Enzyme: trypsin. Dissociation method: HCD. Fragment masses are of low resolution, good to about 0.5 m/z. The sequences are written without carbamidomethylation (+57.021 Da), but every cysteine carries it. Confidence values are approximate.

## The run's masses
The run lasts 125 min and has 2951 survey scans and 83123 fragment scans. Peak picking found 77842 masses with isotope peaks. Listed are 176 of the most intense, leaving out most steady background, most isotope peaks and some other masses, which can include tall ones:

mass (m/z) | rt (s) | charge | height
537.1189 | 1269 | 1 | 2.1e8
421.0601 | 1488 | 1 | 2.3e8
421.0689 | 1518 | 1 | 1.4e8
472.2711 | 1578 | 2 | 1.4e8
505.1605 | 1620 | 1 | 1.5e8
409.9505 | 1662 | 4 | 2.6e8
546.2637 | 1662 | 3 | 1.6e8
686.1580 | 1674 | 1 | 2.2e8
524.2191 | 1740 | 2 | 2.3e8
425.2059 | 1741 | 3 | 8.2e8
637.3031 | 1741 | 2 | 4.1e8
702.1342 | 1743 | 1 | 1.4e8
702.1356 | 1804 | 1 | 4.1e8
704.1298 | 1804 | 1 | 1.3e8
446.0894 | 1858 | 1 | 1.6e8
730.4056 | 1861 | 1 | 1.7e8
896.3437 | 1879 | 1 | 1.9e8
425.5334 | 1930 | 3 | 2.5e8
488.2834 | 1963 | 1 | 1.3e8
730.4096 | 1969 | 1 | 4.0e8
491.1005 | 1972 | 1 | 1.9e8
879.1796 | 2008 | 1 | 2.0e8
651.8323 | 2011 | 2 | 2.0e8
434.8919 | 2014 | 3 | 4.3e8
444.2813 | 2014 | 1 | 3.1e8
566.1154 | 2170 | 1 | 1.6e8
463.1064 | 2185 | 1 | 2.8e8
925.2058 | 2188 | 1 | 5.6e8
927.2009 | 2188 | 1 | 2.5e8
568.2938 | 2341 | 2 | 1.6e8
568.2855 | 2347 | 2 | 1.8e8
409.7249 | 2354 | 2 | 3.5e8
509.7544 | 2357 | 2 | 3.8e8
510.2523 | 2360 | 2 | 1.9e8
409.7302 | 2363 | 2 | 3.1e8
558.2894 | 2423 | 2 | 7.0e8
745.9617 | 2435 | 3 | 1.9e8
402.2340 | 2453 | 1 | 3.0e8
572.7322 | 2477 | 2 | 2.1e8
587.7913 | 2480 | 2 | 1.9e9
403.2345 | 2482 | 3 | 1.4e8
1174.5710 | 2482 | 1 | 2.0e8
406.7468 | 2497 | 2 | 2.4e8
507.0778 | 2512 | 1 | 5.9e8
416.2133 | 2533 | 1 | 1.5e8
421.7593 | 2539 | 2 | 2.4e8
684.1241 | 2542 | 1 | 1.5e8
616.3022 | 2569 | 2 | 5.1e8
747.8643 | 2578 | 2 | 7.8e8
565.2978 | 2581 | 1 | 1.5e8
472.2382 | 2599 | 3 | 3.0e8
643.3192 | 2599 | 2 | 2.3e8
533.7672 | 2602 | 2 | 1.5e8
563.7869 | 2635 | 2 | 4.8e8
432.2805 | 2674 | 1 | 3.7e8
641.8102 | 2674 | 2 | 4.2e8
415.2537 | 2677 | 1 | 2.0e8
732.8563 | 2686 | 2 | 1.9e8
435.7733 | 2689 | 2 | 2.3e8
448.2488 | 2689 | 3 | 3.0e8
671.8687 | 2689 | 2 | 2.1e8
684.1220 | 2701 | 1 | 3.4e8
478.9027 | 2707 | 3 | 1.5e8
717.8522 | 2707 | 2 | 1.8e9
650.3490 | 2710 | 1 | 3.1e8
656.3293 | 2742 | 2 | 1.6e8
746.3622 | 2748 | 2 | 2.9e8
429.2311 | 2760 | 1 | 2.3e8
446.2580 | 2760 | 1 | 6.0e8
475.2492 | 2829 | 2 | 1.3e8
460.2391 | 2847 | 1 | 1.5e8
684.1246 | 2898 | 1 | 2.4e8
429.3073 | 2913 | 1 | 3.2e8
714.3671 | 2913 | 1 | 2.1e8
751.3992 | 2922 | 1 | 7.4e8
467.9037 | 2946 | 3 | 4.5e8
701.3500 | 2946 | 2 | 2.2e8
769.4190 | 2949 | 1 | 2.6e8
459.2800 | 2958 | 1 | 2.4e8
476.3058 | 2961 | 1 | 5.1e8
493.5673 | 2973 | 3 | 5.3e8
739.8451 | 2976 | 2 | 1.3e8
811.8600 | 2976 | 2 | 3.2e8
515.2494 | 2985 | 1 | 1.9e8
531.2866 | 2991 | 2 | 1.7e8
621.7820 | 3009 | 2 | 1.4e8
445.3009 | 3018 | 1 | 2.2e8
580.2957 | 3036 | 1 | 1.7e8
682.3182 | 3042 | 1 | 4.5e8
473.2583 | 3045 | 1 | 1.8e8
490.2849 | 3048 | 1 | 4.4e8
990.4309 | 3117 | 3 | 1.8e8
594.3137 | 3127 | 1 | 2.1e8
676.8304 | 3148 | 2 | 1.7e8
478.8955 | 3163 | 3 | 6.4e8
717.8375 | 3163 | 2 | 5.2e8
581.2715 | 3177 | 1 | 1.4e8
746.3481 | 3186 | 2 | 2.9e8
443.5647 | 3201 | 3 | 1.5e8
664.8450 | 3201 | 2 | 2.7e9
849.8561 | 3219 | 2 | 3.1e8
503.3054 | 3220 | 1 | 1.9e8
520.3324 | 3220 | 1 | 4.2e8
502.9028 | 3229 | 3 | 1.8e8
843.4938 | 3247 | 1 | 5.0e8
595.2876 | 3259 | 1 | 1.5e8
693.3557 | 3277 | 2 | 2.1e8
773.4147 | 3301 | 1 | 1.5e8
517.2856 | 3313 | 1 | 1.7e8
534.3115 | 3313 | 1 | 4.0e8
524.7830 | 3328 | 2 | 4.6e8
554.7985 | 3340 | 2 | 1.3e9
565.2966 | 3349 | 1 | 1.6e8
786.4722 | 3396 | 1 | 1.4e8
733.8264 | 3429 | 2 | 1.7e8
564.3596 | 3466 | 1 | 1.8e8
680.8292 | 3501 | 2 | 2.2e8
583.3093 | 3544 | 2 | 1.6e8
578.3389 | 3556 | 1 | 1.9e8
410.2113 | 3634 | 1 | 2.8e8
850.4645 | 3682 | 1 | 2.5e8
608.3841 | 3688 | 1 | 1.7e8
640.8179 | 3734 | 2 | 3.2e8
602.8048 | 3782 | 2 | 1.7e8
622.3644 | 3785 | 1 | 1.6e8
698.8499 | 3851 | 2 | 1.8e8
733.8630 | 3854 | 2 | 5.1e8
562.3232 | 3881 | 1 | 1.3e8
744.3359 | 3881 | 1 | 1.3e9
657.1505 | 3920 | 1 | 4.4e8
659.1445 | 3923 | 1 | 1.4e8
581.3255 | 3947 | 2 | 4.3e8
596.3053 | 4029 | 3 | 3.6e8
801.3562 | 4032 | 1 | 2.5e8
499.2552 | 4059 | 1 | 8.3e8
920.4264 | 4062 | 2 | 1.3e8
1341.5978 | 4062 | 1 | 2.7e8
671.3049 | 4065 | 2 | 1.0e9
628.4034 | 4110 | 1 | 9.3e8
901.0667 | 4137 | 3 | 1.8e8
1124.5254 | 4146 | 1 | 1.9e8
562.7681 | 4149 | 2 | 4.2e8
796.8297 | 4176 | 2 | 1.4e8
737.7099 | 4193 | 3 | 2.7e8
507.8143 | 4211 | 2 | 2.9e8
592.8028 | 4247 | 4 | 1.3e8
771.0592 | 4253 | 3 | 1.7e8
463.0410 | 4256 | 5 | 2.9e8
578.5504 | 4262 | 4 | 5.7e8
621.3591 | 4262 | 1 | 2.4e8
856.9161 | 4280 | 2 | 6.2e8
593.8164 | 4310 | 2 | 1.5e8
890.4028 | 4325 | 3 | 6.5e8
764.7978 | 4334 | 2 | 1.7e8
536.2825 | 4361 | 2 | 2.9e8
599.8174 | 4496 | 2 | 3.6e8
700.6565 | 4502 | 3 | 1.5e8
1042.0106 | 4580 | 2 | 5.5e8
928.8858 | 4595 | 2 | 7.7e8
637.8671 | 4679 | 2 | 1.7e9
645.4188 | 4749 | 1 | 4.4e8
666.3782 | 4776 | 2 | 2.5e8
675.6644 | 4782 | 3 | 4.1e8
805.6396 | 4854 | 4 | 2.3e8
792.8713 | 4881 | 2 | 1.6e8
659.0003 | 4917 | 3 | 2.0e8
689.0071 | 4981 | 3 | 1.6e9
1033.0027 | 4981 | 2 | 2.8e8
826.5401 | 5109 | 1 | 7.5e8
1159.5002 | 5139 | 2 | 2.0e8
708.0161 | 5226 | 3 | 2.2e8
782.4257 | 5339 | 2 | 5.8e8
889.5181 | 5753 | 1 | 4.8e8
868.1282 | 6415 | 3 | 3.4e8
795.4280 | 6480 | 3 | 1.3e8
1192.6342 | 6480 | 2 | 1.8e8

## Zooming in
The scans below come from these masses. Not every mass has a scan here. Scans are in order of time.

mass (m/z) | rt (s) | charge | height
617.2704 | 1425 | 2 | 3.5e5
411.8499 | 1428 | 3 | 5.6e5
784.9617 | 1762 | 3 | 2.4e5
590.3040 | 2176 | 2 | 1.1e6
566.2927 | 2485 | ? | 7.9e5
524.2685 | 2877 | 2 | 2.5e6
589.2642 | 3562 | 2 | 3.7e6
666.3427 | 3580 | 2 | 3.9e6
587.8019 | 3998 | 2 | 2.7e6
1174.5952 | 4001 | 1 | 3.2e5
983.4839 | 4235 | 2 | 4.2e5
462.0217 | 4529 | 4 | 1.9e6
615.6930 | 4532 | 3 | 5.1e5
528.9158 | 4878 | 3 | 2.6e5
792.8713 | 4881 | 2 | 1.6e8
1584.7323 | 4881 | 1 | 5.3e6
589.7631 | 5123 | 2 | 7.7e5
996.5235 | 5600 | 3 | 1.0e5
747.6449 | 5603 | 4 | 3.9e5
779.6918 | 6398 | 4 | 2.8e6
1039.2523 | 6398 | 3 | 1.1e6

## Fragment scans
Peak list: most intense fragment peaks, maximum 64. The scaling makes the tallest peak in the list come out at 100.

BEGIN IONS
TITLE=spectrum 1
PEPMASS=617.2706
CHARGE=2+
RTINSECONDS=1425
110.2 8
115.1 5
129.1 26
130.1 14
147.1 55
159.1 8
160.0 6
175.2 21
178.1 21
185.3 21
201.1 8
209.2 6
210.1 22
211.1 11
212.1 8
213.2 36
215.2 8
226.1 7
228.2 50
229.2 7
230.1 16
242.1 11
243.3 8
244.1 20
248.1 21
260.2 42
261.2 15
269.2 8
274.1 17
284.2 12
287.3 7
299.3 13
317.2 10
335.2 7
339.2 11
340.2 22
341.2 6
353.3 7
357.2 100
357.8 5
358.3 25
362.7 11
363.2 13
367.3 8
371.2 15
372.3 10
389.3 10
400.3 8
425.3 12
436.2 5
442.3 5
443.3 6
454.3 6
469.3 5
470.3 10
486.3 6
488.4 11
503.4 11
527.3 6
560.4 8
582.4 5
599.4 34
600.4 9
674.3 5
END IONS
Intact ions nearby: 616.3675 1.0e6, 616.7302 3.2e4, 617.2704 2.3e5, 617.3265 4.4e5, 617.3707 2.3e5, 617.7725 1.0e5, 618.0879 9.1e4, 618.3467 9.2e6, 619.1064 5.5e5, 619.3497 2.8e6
Matched peaks:
- y1 +K, 147.1
- y5, 560.4
- b2 +SA, 159.1
- b3 +A, 230.1
- b4 +H, 367.3
- b5 +C, 527.3
- b6 +F, 674.3
- y1-H2O, 129.1
- y2-NH3, 244.1
- a4, 339.2
- imm. H, 110.2
Candidates:
1. SAAHCFPSDNK (prob. 99%)

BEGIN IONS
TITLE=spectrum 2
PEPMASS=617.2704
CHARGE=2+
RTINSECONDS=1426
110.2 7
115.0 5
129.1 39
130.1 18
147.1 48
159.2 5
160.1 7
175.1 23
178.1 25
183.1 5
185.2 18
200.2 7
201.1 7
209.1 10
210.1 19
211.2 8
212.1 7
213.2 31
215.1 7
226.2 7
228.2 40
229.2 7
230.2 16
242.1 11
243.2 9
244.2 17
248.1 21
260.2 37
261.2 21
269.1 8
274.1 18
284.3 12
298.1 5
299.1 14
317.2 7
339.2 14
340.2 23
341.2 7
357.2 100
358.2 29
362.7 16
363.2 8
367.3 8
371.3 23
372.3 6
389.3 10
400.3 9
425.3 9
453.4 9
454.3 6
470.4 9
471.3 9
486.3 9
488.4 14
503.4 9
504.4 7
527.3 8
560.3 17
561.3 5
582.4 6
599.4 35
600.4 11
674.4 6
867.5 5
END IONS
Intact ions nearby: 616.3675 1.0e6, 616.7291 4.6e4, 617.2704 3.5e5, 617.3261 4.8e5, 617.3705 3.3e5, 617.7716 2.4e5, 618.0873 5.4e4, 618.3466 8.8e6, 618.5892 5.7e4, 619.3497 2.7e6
The same precursor as scan 1 and at about the same time. The peaks in common include scan 1's b2, b3, b4, b5, b6, y1 and y5.
Matched peaks:
- y1 +K, 147.1
- y5, 560.3
- y7 +CF, 867.5
- b2 +SA, 159.2
- b3 +A, 230.2
- b4 +H, 367.3
- b5 +C, 527.3
- b6 +F, 674.4
- y1-H2O, 129.1
- y2-NH3, 244.2
- a4, 339.2
- imm. H, 110.2
- y5 isotope, 561.3
Candidates:
1. SAAHCFPSDNK (prob. 99%)

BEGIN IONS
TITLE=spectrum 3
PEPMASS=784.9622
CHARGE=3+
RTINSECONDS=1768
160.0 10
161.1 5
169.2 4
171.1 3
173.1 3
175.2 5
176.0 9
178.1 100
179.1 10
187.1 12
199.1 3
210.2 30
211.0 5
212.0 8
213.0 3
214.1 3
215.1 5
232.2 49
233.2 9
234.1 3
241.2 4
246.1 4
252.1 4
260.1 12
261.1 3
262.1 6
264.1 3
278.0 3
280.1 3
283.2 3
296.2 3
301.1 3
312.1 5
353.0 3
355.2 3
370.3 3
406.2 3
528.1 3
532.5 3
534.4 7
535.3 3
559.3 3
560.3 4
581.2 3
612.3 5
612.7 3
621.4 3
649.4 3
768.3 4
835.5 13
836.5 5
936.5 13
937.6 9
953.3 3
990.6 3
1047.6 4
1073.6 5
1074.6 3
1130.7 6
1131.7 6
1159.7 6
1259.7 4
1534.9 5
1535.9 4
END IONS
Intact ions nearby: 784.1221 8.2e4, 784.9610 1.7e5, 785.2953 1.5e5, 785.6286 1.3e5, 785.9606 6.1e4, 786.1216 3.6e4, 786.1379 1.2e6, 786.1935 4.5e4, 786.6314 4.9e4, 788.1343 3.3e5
Matched peaks:
- y1 +R, 175.2
- y4 +CAQ, 534.4
- y5 +D, 649.4
- y7 +GE, 835.5
- y8 +T, 936.5
- y9 +H, 1073.6
- y10 +G, 1130.7
- y11 +E, 1259.7
- y18^2, 1047.6
- b2 +CV, 260.1
- b5 +N(deam)GQ, 560.3
- b10^2, 612.3
- y11-H2O^2, 621.4
- a2, 232.2
- y4 isotope, 535.3
- y7 isotope, 836.5
- y8 isotope, 937.6
- y9 isotope, 1074.6
Candidates:
1. CVN(deam)GQCVCDEGHTGEDCAQR (prob. 75%)
2. CVNGQ(deam)CVCDEGHTGEDCAQR (prob. 15%)
The site of the modification is ambiguous.

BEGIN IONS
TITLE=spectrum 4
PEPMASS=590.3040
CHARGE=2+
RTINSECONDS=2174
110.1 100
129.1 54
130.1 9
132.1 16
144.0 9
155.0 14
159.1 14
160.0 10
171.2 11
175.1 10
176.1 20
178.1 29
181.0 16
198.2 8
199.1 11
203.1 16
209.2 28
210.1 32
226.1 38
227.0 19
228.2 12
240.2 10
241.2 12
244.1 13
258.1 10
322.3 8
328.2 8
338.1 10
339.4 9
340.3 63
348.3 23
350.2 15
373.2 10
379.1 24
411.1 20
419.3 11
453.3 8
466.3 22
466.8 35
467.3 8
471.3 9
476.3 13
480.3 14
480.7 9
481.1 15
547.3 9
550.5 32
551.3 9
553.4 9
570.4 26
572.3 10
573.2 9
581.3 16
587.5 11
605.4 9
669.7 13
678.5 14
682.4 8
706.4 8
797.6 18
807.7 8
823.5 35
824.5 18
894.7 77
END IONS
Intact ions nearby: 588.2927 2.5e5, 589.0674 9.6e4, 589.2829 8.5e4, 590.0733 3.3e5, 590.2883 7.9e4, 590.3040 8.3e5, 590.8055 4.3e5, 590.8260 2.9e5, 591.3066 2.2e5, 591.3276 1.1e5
Matched peaks:
- y1 +L, 132.1
- y2 +A, 203.1
- y3 +H, 340.3
- y4 +L, 453.3
- y5 +P, 550.5
- y6 +K, 678.5
- y7 +E, 807.7
- b2 +QD, 244.1
- b3 +E, 373.2
- y3-H2O, 322.3
- b2-H2O, 226.1
- b7-NH3, 823.5
- precursor-H2O^2, 581.3
- imm. H, 110.1
- y5 isotope, 551.3
- b7-NH3 isotope, 824.5
Candidates:
1. QDEEKPLHAL (prob. 99%)

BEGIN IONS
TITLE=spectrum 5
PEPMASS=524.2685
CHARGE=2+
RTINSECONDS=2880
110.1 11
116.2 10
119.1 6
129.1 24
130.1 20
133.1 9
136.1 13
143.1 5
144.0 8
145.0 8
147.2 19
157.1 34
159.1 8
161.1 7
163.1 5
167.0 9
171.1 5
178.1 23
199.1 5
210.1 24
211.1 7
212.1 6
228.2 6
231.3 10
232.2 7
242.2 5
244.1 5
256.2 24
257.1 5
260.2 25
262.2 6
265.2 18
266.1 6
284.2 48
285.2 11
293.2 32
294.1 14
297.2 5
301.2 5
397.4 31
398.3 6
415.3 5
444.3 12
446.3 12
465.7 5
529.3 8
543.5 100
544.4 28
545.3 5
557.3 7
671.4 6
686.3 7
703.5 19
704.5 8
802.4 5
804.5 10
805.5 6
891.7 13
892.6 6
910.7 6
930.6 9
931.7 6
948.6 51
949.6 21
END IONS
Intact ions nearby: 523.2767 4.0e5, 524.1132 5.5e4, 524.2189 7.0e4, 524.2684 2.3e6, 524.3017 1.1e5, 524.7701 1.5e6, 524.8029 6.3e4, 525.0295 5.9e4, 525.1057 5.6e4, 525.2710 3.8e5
Matched peaks:
- y1 +K, 147.2
- y2 +L, 260.2
- y3 +W, 446.3
- y4 +P, 543.5
- y5 +C, 703.5
- y6 +T, 804.5
- y7 +S, 891.7
- y8 +G, 948.6
- b2 +VG, 157.1
- b3 +S, 244.1
- y8-H2O, 930.6
- a2 or y1-H2O, 129.1
- imm. W, 159.1
- y4 isotope, 544.4
- y5 isotope, 704.5
- y6 isotope, 805.5
- y7 isotope, 892.6
- y8 isotope, 949.6
Candidates:
1. VGSTCPWLK (prob. 99%)

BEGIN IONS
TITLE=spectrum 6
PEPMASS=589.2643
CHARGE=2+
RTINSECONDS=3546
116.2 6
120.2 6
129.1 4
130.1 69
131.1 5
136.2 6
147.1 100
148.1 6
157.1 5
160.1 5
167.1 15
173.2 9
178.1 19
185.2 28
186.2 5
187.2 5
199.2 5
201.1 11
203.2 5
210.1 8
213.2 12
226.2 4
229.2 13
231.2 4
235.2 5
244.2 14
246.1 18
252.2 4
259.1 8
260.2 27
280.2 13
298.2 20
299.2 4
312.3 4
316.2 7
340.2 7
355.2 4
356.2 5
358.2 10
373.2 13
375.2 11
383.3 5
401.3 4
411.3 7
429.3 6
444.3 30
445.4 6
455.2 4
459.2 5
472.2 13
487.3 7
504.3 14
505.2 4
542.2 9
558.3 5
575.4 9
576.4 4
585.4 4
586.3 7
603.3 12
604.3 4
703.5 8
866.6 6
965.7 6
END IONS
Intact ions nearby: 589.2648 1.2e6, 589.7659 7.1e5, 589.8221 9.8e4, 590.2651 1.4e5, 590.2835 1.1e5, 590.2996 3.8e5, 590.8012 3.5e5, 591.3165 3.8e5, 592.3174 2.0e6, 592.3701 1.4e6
Matched peaks:
- y1 +Q, 147.1
- y2 +I, 260.2
- y4 +PS, 444.3
- y5 +M, 575.4
- b2 +MN, 246.1
- b3 +E, 375.2
- b4 +E, 504.3
- b5 +V, 603.3
- y1-H2O, 129.1
- y1-NH3, 130.1
- y5-NH3, 558.3
- b2-NH3, 229.2
- b3-NH3, 358.2
- b4-NH3, 487.3
- b5-H2O, 585.4
- b5-NH3, 586.3
- y4 isotope, 445.4
- b4 isotope, 505.2
- y5 isotope, 576.4
- b5 isotope, 604.3
Candidates:
1. MNEEVMPSIQ (prob. 99%)

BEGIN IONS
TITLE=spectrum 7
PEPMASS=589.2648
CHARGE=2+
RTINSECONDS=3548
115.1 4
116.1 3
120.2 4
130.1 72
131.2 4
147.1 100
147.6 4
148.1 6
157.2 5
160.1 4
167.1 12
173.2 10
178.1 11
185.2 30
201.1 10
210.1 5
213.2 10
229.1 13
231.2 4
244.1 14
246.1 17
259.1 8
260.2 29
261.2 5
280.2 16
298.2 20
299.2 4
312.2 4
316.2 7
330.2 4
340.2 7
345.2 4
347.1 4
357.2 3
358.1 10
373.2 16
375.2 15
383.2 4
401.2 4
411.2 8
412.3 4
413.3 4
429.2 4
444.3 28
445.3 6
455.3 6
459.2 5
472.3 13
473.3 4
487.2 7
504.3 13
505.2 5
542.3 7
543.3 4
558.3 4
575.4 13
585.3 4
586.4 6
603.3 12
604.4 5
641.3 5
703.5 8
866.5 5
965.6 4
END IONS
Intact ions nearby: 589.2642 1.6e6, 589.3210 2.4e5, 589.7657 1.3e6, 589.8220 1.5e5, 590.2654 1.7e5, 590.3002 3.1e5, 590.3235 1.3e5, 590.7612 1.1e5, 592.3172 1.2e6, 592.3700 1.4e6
Same precursor as scan 6 and at about the same time. Shared peaks include scan 6's b2, b3, b4, b5, y1, y2, y4 and y5.
Matched peaks:
- y1 +Q, 147.1
- y2 +I, 260.2
- y4 +PS, 444.3
- y5 +M, 575.4
- b2 +MN, 246.1
- b3 +E, 375.2
- b4 +E, 504.3
- b5 +V, 603.3
- y1-NH3, 130.1
- y3-NH3, 330.2
- y5-NH3, 558.3
- b2-NH3, 229.1
- b3-H2O, 357.2
- b3-NH3, 358.1
- b4-NH3, 487.2
- b5-H2O, 585.3
- y4 isotope, 445.3
- b4 isotope, 505.2
- b5 isotope, 604.4
Candidates:
1. MNEEVMPSIQ (prob. 99%)

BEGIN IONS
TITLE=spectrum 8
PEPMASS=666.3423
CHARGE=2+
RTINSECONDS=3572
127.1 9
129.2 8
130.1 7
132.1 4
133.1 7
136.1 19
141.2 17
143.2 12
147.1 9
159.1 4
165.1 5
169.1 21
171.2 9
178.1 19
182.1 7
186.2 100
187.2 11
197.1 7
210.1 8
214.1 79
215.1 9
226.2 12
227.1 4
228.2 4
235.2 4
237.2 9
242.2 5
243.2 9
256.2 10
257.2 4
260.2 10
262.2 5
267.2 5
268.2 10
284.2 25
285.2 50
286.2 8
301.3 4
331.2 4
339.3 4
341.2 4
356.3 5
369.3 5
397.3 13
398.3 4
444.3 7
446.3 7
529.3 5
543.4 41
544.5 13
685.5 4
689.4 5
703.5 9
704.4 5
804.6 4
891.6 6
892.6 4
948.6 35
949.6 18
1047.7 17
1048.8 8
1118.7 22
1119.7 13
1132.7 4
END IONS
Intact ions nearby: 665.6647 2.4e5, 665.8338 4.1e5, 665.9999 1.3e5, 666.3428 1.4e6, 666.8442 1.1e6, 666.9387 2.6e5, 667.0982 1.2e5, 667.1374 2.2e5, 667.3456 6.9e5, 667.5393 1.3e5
Relative to scan 5, the neutral mass is about 284.15 Da heavier. The peaks in common include scan 5's y1, y2, y3, y4, y5, y6, y7 and y8.
Matched peaks:
- y1 +K, 147.1
- y2 +L, 260.2
- y3 +W, 446.3
- y4 +P, 543.4
- y5 +C, 703.5
- y6 +T, 804.6
- y7 +S, 891.6
- y8 +G, 948.6
- y9 +V, 1047.7
- y10 +A, 1118.7
- b2 +NV, 214.1
- b3 +A, 285.2
- y1-H2O, 129.2
- y2-H2O, 242.2
- y2-NH3, 243.2
- y5-H2O, 685.5
- b2-NH3, 197.1
- b3-H2O, 267.2
- b3-NH3, 268.2
- a2, 186.2
- a4, 356.3
- imm. W, 159.1
- y4 isotope, 544.5
- y5 isotope, 704.4
- y7 isotope, 892.6
- y8 isotope, 949.6
- y9 isotope, 1048.8
- y10 isotope, 1119.7
Candidates:
1. NVAVGSTCPWLK (prob. 99%)

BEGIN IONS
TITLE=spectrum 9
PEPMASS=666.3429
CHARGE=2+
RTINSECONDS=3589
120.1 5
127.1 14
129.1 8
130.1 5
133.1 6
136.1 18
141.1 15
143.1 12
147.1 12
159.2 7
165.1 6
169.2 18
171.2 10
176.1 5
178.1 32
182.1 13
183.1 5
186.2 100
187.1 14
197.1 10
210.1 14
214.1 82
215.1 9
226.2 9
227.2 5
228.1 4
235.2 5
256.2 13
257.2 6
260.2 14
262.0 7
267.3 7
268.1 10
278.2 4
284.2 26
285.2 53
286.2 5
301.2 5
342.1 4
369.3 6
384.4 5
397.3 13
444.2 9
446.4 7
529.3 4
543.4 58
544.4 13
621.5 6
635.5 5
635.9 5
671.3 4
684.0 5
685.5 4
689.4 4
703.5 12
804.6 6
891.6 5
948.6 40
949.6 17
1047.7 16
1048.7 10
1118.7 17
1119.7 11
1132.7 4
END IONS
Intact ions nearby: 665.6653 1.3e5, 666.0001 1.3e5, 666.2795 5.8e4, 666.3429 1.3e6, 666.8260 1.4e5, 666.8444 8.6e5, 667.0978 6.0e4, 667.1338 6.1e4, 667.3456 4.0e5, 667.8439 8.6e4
The same precursor as scan 8 and at about the same time. The peaks in common include that scan's y3, y4, y5, y6, y7, y8, y9 and y10.
Matched peaks:
- y1 +K, 147.1
- y2 +L, 260.2
- y3 +W, 446.4
- y4 +P, 543.4
- y5 +C, 703.5
- y6 +T, 804.6
- y7 +S, 891.6
- y8 +G, 948.6
- y9 +V, 1047.7
- y10 +A, 1118.7
- b2 +NV, 214.1
- b3 +A, 285.2
- b4 +V, 384.4
- y1-H2O, 129.1
- y5-H2O, 685.5
- b2-NH3, 197.1
- b3-H2O, 267.3
- b3-NH3, 268.1
- a2, 186.2
- imm. W, 159.2
- y4 isotope, 544.4
- y8 isotope, 949.6
- y9 isotope, 1048.7
- y10 isotope, 1119.7
Candidates:
1. NVAVGSTCPWLK (prob. 99%)

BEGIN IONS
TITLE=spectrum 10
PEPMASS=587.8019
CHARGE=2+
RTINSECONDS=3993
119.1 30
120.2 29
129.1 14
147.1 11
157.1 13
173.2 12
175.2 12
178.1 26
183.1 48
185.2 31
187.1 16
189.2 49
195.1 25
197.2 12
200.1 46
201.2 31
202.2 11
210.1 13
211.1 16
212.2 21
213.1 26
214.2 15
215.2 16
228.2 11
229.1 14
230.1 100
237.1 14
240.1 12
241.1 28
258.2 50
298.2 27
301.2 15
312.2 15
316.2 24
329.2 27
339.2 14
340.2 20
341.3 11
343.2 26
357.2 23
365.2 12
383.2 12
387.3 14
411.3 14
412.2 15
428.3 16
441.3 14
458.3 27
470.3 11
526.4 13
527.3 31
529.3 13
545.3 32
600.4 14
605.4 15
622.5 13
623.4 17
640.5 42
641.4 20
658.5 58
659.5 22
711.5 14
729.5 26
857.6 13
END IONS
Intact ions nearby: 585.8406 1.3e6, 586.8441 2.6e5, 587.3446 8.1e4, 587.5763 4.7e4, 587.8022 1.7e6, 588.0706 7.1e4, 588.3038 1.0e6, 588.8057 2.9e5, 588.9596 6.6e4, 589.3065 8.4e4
Matched peaks:
- y2 +VA, 189.2
- b2 +TQ, 230.1
- b3 +L, 343.2
- b4 +D, 458.3
- b5 +S, 545.3
- b6 +L, 658.5
- b7 +A, 729.5
- b8 +Q, 857.6
- y4-H2O, 428.3
- b2-H2O, 212.2
- b2-NH3, 213.1
- b4-NH3, 441.3
- b5-H2O, 527.3
- b6-H2O, 640.5
- b7-H2O, 711.5
- b6-H2O isotope, 641.4
- b6 isotope, 659.5
Candidates:
1. TQLDSLAQEVA (prob. 99%)

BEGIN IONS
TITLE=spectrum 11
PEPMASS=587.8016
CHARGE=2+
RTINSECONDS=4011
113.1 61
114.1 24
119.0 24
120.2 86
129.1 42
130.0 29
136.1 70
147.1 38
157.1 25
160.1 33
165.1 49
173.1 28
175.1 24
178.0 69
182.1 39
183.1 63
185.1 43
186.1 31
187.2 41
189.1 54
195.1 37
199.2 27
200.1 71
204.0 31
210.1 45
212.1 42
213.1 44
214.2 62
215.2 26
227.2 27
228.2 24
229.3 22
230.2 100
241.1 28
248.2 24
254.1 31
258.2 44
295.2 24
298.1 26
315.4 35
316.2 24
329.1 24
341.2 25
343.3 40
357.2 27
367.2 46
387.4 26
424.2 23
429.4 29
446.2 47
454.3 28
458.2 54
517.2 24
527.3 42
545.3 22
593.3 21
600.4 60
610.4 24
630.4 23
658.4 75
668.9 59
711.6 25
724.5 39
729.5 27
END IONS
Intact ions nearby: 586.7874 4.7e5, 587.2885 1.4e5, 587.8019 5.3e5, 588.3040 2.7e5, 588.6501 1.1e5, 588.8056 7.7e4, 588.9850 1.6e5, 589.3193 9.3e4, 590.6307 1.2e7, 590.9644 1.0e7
Same precursor as scan 10 and at about the same time. The peaks in common include scan 10's b2, b3, b4, b5, b6, b7 and y2.
Matched peaks:
- y2 +VA, 189.1
- y4 +QE, 446.2
- y5 +A, 517.2
- y6 +L, 630.4
- b2 +TQ, 230.2
- b3 +L, 343.3
- b4 +D, 458.2
- b5 +S, 545.3
- b6 +L, 658.4
- b7 +A, 729.5
- b2-NH3, 213.1
- b5-H2O, 527.3
Candidates:
1. TQLDSLAQEVA (prob. 99%)

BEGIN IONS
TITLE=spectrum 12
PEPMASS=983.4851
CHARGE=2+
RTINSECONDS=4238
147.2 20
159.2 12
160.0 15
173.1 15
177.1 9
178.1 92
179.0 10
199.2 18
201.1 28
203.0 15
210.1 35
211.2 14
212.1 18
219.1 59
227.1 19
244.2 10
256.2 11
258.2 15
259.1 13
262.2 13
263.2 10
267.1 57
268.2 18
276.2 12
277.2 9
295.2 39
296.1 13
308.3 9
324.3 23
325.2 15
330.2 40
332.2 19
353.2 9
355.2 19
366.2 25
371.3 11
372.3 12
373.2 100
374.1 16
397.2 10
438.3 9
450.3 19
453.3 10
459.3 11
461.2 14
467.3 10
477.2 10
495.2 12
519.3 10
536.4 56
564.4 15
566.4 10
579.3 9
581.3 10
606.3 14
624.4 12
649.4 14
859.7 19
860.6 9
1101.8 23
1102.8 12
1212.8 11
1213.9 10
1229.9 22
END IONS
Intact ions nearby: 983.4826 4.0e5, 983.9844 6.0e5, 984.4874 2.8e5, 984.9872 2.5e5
Matched peaks:
- y1 +K, 147.2
- y2 +E, 276.2
- y3 +P, 373.2
- y4 +Y, 536.4
- y5 +L, 649.4
- y7 +PI, 859.7
- y10 +GAN, 1101.8
- y11 +Q, 1229.9
- b2 +YM, 295.2
- b3 +A, 366.2
- b4 +E, 495.2
- b5 +E, 624.4
- y2-H2O, 258.2
- y4-NH3, 519.3
- b4-H2O, 477.2
- b5-H2O, 606.3
- a2, 267.1
- a4, 467.3
- y3 isotope, 374.1
- y7 isotope, 860.6
- y10 isotope, 1102.8
Candidates:
1. YMAEEIQGANPILYPEK (prob. 99%)

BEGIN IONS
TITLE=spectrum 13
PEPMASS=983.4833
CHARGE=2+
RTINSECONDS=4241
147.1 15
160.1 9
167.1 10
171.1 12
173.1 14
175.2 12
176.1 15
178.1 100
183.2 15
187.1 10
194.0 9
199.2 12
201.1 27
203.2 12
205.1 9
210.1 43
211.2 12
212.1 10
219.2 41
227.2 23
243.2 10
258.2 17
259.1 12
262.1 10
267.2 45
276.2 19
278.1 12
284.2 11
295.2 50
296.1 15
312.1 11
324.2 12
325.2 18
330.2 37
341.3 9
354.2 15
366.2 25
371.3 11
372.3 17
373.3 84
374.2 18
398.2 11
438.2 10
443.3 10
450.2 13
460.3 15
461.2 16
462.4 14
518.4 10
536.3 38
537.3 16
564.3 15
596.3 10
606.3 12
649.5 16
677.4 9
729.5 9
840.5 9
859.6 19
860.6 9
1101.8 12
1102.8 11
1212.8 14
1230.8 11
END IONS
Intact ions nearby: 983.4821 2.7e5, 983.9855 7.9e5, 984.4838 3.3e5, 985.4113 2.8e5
Same precursor as scan 12 and at about the same time. Recurring here: that scan's b3, y1, y2, y3, y4, y5, y7 and y10.
Matched peaks:
- y1 +K, 147.1
- y2 +E, 276.2
- y3 +P, 373.3
- y4 +Y, 536.3
- y5 +L, 649.5
- y7 +PI, 859.6
- y10 +GAN, 1101.8
- b2 +YM, 295.2
- b3 +A, 366.2
- b5-H2O, 606.3
- a2, 267.2
- a5, 596.3
- y3 isotope, 374.2
- y4 isotope, 537.3
- y7 isotope, 860.6
Candidates:
1. YMAEEIQGANPILYPEK (prob. 99%)

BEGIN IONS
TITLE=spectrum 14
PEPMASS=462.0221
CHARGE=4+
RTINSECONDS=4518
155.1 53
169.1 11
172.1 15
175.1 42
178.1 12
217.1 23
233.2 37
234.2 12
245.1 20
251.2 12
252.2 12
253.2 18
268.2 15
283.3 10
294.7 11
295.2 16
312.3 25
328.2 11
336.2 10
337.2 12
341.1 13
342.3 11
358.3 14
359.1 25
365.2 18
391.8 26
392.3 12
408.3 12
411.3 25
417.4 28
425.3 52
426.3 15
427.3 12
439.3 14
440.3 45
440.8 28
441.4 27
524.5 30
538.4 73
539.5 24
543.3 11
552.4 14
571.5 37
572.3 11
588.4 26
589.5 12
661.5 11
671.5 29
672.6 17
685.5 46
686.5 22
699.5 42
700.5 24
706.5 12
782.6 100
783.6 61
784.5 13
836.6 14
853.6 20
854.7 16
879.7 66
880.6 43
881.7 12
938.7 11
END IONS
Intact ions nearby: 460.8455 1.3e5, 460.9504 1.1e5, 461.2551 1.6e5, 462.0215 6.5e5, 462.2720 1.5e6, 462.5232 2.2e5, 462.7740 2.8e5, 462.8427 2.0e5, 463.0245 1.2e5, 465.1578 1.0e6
Matched peaks:
- y1 +R, 175.1
- y2 +H, 312.3
- y3 +L, 425.3
- y4 +L, 538.4
- y5 +F, 685.5
- y6 +P, 782.6
- y6^2, 391.8
- y7 +P, 879.7
- y7^2, 440.3
- b3 +FLR, 417.4
- b5 +PG, 571.5
- b6 +Q, 699.5
- b8 +PG, 853.6
- y2-NH3, 295.2
- y3-NH3, 408.3
- a2, 233.2
- a6, 671.5
- y3 isotope, 426.3
- y4 isotope, 539.5
- b5 isotope, 572.3
- y5 isotope, 686.5
- b6 isotope, 700.5
- y6 isotope, 783.6
- y7 isotope, 880.6
Candidates:
1. FLRPGQPGLPPFLLHR (prob. 99%)

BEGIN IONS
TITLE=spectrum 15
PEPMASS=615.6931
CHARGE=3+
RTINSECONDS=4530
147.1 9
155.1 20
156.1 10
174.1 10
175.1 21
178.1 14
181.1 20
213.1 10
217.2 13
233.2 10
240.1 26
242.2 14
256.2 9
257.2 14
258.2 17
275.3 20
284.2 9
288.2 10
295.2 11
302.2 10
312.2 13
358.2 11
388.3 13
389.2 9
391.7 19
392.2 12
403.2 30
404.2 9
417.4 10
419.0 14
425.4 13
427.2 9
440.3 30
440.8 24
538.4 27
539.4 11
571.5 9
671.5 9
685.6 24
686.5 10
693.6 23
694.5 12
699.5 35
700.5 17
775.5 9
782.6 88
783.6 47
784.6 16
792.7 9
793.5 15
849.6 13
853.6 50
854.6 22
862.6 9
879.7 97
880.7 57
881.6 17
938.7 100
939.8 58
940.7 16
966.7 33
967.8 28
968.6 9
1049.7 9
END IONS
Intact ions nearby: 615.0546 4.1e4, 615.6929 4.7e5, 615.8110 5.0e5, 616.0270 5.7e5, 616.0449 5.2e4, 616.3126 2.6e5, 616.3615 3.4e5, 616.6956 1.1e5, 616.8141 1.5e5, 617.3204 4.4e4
The same neutral mass as scan 14, at another charge and at about the same time. Shared peaks include that scan's y1, y2, y3, y4, y5, y6, y7 and y7^2.
Matched peaks:
- y1 +R, 175.1
- y2 +H, 312.2
- y3 +L, 425.4
- y4 +L, 538.4
- y5 +F, 685.6
- y6 +P, 782.6
- y7 +P, 879.7
- y7^2, 440.3
- y9 +GL, 1049.7
- y15^2, 849.6
- b3 +FLR, 417.4
- b5 +PG, 571.5
- b6 +Q, 699.5
- b8 +PG, 853.6
- b9 +L, 966.7
- y7-NH3, 862.6
- a2, 233.2
- a6, 671.5
- y4 isotope, 539.4
- y5 isotope, 686.5
- b6 isotope, 700.5
- y6 isotope, 783.6
- b8 isotope, 854.6
- y7 isotope, 880.7
Candidates:
1. FLRPGQPGLPPFLLHR (prob. 99%)

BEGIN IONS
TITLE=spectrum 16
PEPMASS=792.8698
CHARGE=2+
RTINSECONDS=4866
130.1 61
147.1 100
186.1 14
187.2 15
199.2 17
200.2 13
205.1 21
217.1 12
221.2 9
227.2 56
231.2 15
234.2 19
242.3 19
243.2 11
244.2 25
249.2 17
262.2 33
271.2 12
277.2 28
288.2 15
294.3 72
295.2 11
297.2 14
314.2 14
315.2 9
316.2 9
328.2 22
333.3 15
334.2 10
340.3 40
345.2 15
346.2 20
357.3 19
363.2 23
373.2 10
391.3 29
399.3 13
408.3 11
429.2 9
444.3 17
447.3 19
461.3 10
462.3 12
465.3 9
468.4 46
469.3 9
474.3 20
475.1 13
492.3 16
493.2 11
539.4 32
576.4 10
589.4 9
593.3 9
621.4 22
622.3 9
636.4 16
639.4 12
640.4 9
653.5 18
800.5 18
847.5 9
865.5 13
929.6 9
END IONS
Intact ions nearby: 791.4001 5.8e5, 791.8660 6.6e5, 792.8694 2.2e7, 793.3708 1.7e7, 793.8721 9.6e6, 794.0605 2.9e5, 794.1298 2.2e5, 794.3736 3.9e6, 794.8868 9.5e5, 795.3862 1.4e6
Matched peaks:
- y1 +Q, 147.1
- y2 +F, 294.3
- y3 +N, 408.3
- b2 +FG, 205.1
- b3 +G, 262.2
- b4 +E, 391.3
- b6 +FT, 639.4
- b8 +PE, 865.5
- y1-NH3, 130.1
- y2-NH3, 277.2
- y4-H2O, 461.3
- y4-NH3, 462.3
- b2-H2O, 187.2
- b3-H2O, 244.2
- b4-H2O, 373.2
- b6-H2O, 621.4
- b8-H2O, 847.5
- a3, 234.2
- a4, 363.2
- b6-H2O isotope, 622.3
Candidates:
1. FGGEFTPELQANFQ (prob. 98%)

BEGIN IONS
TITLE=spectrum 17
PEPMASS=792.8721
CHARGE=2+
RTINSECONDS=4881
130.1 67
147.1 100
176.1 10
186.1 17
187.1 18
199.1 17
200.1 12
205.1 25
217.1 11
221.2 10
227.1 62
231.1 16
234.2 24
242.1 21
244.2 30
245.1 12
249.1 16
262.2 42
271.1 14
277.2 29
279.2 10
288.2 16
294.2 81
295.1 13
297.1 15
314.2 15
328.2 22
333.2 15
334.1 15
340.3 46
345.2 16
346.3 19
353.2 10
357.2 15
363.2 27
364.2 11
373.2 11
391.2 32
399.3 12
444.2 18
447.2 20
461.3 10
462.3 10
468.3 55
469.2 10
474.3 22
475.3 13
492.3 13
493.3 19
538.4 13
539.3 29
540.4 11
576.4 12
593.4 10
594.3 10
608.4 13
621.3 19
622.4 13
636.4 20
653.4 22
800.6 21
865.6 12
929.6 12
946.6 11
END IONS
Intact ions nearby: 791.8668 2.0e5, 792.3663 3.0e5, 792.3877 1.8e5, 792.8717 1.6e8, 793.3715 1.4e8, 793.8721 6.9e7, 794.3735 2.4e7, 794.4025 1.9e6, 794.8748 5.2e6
The same precursor as scan 16 and at about the same time. Recurring here: that scan's b2, b3, b4, b8, y1 and y2.
Matched peaks:
- y1 +Q, 147.1
- y2 +F, 294.2
- y8, 946.6
- b2 +FG, 205.1
- b3 +G, 262.2
- b4 +E, 391.2
- b5 +F, 538.4
- b8 +TPE, 865.6
- y1-NH3, 130.1
- y2-NH3, 277.2
- y4-H2O, 461.3
- b2-H2O, 187.1
- b3-H2O, 244.2
- b4-H2O, 373.2
- b6-H2O, 621.3
- a3, 234.2
- a4, 363.2
Candidates:
1. FGGEFTPELQANFQ (prob. 99%)

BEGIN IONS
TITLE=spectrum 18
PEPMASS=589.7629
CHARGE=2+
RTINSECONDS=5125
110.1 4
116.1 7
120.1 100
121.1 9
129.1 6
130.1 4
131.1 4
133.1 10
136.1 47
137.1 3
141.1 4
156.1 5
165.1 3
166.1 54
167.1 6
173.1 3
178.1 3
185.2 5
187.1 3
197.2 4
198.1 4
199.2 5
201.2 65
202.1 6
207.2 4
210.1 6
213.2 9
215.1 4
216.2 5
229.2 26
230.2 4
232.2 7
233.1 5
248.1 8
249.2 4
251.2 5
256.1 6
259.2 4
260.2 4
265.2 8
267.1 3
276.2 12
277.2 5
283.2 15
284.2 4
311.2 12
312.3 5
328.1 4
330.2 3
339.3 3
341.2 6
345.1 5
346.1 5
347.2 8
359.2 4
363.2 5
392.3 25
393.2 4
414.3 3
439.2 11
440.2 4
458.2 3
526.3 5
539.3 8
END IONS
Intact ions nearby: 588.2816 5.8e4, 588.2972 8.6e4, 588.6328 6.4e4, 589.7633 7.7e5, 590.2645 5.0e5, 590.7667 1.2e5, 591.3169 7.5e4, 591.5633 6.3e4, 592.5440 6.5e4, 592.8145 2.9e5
Matched peaks:
- y1 +F, 166.1
- y2 +V, 265.2
- b2 +DI, 229.2
- b3 +Y, 392.3
- b4 +F, 539.3
- y2-NH3, 248.1
- a2, 201.2
- imm. F, 120.1
- imm. Y, 136.1
- b3 isotope, 393.2
Candidates:
1. DIYFQSCVF (prob. 90%)

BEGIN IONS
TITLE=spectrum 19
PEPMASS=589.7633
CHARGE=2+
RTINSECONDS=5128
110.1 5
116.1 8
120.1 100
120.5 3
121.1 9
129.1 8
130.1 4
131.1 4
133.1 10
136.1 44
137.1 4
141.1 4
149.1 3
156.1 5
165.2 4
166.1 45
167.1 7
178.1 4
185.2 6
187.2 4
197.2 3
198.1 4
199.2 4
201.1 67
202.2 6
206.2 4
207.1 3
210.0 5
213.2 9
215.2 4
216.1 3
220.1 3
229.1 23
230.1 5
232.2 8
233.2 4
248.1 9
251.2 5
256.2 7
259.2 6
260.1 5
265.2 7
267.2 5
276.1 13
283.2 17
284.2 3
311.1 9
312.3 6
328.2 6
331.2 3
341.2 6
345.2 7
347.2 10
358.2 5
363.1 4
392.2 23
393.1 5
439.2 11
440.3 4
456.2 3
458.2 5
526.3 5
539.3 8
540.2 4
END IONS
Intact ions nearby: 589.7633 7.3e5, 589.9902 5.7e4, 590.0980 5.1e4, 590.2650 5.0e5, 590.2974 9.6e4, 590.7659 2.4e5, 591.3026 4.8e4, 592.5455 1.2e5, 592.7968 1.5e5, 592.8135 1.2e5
Same precursor as scan 18 and at about the same time. Recurring here: scan 18's b2, b3, b4, y1 and y2.
Matched peaks:
- y1 +F, 166.1
- y2 +V, 265.2
- b2 +DI, 229.1
- b3 +Y, 392.2
- b4 +F, 539.3
- a2, 201.1
- imm. F, 120.1
- imm. Y, 136.1
- b3 isotope, 393.1
Candidates:
1. DIYFQSCVF (prob. 90%)

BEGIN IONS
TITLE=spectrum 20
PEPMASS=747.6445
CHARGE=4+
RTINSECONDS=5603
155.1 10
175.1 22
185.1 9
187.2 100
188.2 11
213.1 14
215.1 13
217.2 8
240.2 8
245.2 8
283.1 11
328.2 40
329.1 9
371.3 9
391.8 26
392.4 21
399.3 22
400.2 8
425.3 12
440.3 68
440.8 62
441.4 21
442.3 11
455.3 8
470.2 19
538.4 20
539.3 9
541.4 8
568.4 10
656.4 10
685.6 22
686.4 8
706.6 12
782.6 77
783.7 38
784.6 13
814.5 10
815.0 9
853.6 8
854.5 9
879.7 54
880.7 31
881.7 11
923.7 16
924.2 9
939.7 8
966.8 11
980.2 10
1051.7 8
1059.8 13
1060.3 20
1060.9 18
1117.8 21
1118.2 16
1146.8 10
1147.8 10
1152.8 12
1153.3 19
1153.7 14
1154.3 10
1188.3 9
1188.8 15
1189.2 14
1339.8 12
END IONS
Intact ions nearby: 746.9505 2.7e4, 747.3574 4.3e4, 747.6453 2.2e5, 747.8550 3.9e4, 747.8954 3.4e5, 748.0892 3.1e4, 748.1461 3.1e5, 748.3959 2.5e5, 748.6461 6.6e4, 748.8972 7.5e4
Relative to scan 14, this peptide measures about 1142.49 Da heavier. Recurring here: that scan's y1, y3, y4, y5, y6, y7 and y7^2.
Matched peaks:
- y1 +R, 175.1
- y3 +LH, 425.3
- y4 +L, 538.4
- y5 +F, 685.6
- y6 +P, 782.6
- y7 +P, 879.7
- y7^2, 440.3
- y10 +PGL, 1146.8
- y18^2, 1059.8
- y21^2 +AAD, 1188.3
- b2 +TL, 215.1
- a2, 187.2
- y4 isotope, 539.3
- y5 isotope, 686.4
- y6 isotope, 783.7
- y7 isotope, 880.7
Candidates:
1. TLPDDAAADCLFLRPGQPGLPPFLLHR (prob. 90%)

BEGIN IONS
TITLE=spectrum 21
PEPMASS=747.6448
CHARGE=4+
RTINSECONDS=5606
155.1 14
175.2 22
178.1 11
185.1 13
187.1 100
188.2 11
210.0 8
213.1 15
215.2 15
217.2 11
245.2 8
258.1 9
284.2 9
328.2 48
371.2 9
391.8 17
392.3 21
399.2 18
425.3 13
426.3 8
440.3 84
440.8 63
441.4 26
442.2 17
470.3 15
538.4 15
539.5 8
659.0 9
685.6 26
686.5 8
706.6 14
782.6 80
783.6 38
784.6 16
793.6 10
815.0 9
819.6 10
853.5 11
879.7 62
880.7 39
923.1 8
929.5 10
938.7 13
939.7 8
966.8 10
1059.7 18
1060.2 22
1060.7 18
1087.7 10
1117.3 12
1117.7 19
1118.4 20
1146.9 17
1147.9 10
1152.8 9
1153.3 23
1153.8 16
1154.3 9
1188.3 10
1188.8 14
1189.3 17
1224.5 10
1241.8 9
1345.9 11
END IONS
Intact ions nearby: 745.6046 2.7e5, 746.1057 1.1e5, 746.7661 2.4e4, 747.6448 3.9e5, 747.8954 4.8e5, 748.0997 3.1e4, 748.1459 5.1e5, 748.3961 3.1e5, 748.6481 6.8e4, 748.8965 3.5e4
Same precursor as scan 20 and at about the same time. Recurring here: that scan's y4, y5, y6, y7, y7^2, y10, y18^2 and y21^2.
Matched peaks:
- y1 +R, 175.2
- y3 +LH, 425.3
- y4 +L, 538.4
- y5 +F, 685.6
- y6 +P, 782.6
- y7 +P, 879.7
- y7^2, 440.3
- y10 +PGL, 1146.9
- y16^2, 923.1
- y18^2 +CL, 1059.7
- y19^2 +D, 1117.3
- y21^2 +AA, 1188.3
- b2 +TL, 215.2
- a2, 187.1
- y5 isotope, 686.5
- y6 isotope, 783.6
- y7 isotope, 880.7
- y10 isotope, 1147.9
Candidates:
1. TLPDDAAADCLFLRPGQPGLPPFLLHR (prob. 99%)

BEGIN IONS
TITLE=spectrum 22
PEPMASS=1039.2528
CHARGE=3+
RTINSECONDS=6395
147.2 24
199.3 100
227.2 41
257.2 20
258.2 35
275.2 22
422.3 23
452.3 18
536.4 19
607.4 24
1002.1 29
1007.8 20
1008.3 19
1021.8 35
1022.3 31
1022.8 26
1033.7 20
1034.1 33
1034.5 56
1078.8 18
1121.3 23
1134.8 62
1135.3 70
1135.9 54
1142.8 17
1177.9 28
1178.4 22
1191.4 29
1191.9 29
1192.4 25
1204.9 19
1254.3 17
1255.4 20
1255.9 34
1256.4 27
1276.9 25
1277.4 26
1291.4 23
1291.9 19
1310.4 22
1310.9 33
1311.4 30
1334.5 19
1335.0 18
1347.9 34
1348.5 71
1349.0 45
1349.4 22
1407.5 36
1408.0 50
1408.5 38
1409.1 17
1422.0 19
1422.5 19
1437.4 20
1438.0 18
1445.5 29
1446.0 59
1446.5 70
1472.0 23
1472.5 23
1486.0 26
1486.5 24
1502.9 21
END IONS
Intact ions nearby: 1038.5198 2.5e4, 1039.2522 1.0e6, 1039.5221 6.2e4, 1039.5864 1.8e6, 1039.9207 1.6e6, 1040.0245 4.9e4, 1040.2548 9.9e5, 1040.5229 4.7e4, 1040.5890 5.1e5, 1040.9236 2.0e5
Matched peaks:
- y1 +K, 147.2
- y2 +Q, 275.2
- y3 +F, 422.3
- y4 +N, 536.4
- y5 +A, 607.4
- y23^2, 1310.4
- y26^2 +GNV, 1445.5
- b2 +LL, 227.2
- b19^2, 1021.8
- b21^2 +PE, 1134.8
- b22^2 +L, 1191.4
- b23^2 +Q, 1255.4
- b25^2 +AN, 1347.9
- y2-H2O, 257.2
- a2, 199.3
Candidates:
1. LLGNVLVVVLARRFGGEFTPELQANFQK (prob. 90%)

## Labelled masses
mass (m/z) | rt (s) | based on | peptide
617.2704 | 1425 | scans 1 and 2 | SAAHCFPSDNK
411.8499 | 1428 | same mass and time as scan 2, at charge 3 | SAAHCFPSDNK
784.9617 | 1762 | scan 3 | CVN(deam)GQCVCDEGHTGEDCAQR (site uncertain)
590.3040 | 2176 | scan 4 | QDEEKPLHAL
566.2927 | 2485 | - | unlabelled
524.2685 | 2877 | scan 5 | VGSTCPWLK
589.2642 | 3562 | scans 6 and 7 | MNEEVMPSIQ
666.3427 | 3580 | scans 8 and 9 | NVAVGSTCPWLK
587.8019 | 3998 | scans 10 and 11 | TQLDSLAQEVA
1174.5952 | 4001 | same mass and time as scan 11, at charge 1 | TQLDSLAQEVA
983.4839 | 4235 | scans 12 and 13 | YMAEEIQGANPILYPEK
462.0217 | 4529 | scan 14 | FLRPGQPGLPPFLLHR
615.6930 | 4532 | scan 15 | FLRPGQPGLPPFLLHR
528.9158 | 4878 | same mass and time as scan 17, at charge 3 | FGGEFTPELQANFQ
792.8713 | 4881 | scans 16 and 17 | FGGEFTPELQANFQ
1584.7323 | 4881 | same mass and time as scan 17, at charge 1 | FGGEFTPELQANFQ
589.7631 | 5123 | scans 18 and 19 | DIYFQSCVF
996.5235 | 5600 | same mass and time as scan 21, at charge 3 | TLPDDAAADCLFLRPGQPGLPPFLLHR
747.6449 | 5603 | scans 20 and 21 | TLPDDAAADCLFLRPGQPGLPPFLLHR
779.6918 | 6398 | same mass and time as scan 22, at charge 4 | LLGNVLVVVLARRFGGEFTPELQANFQK
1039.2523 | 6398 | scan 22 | LLGNVLVVVLARRFGGEFTPELQANFQK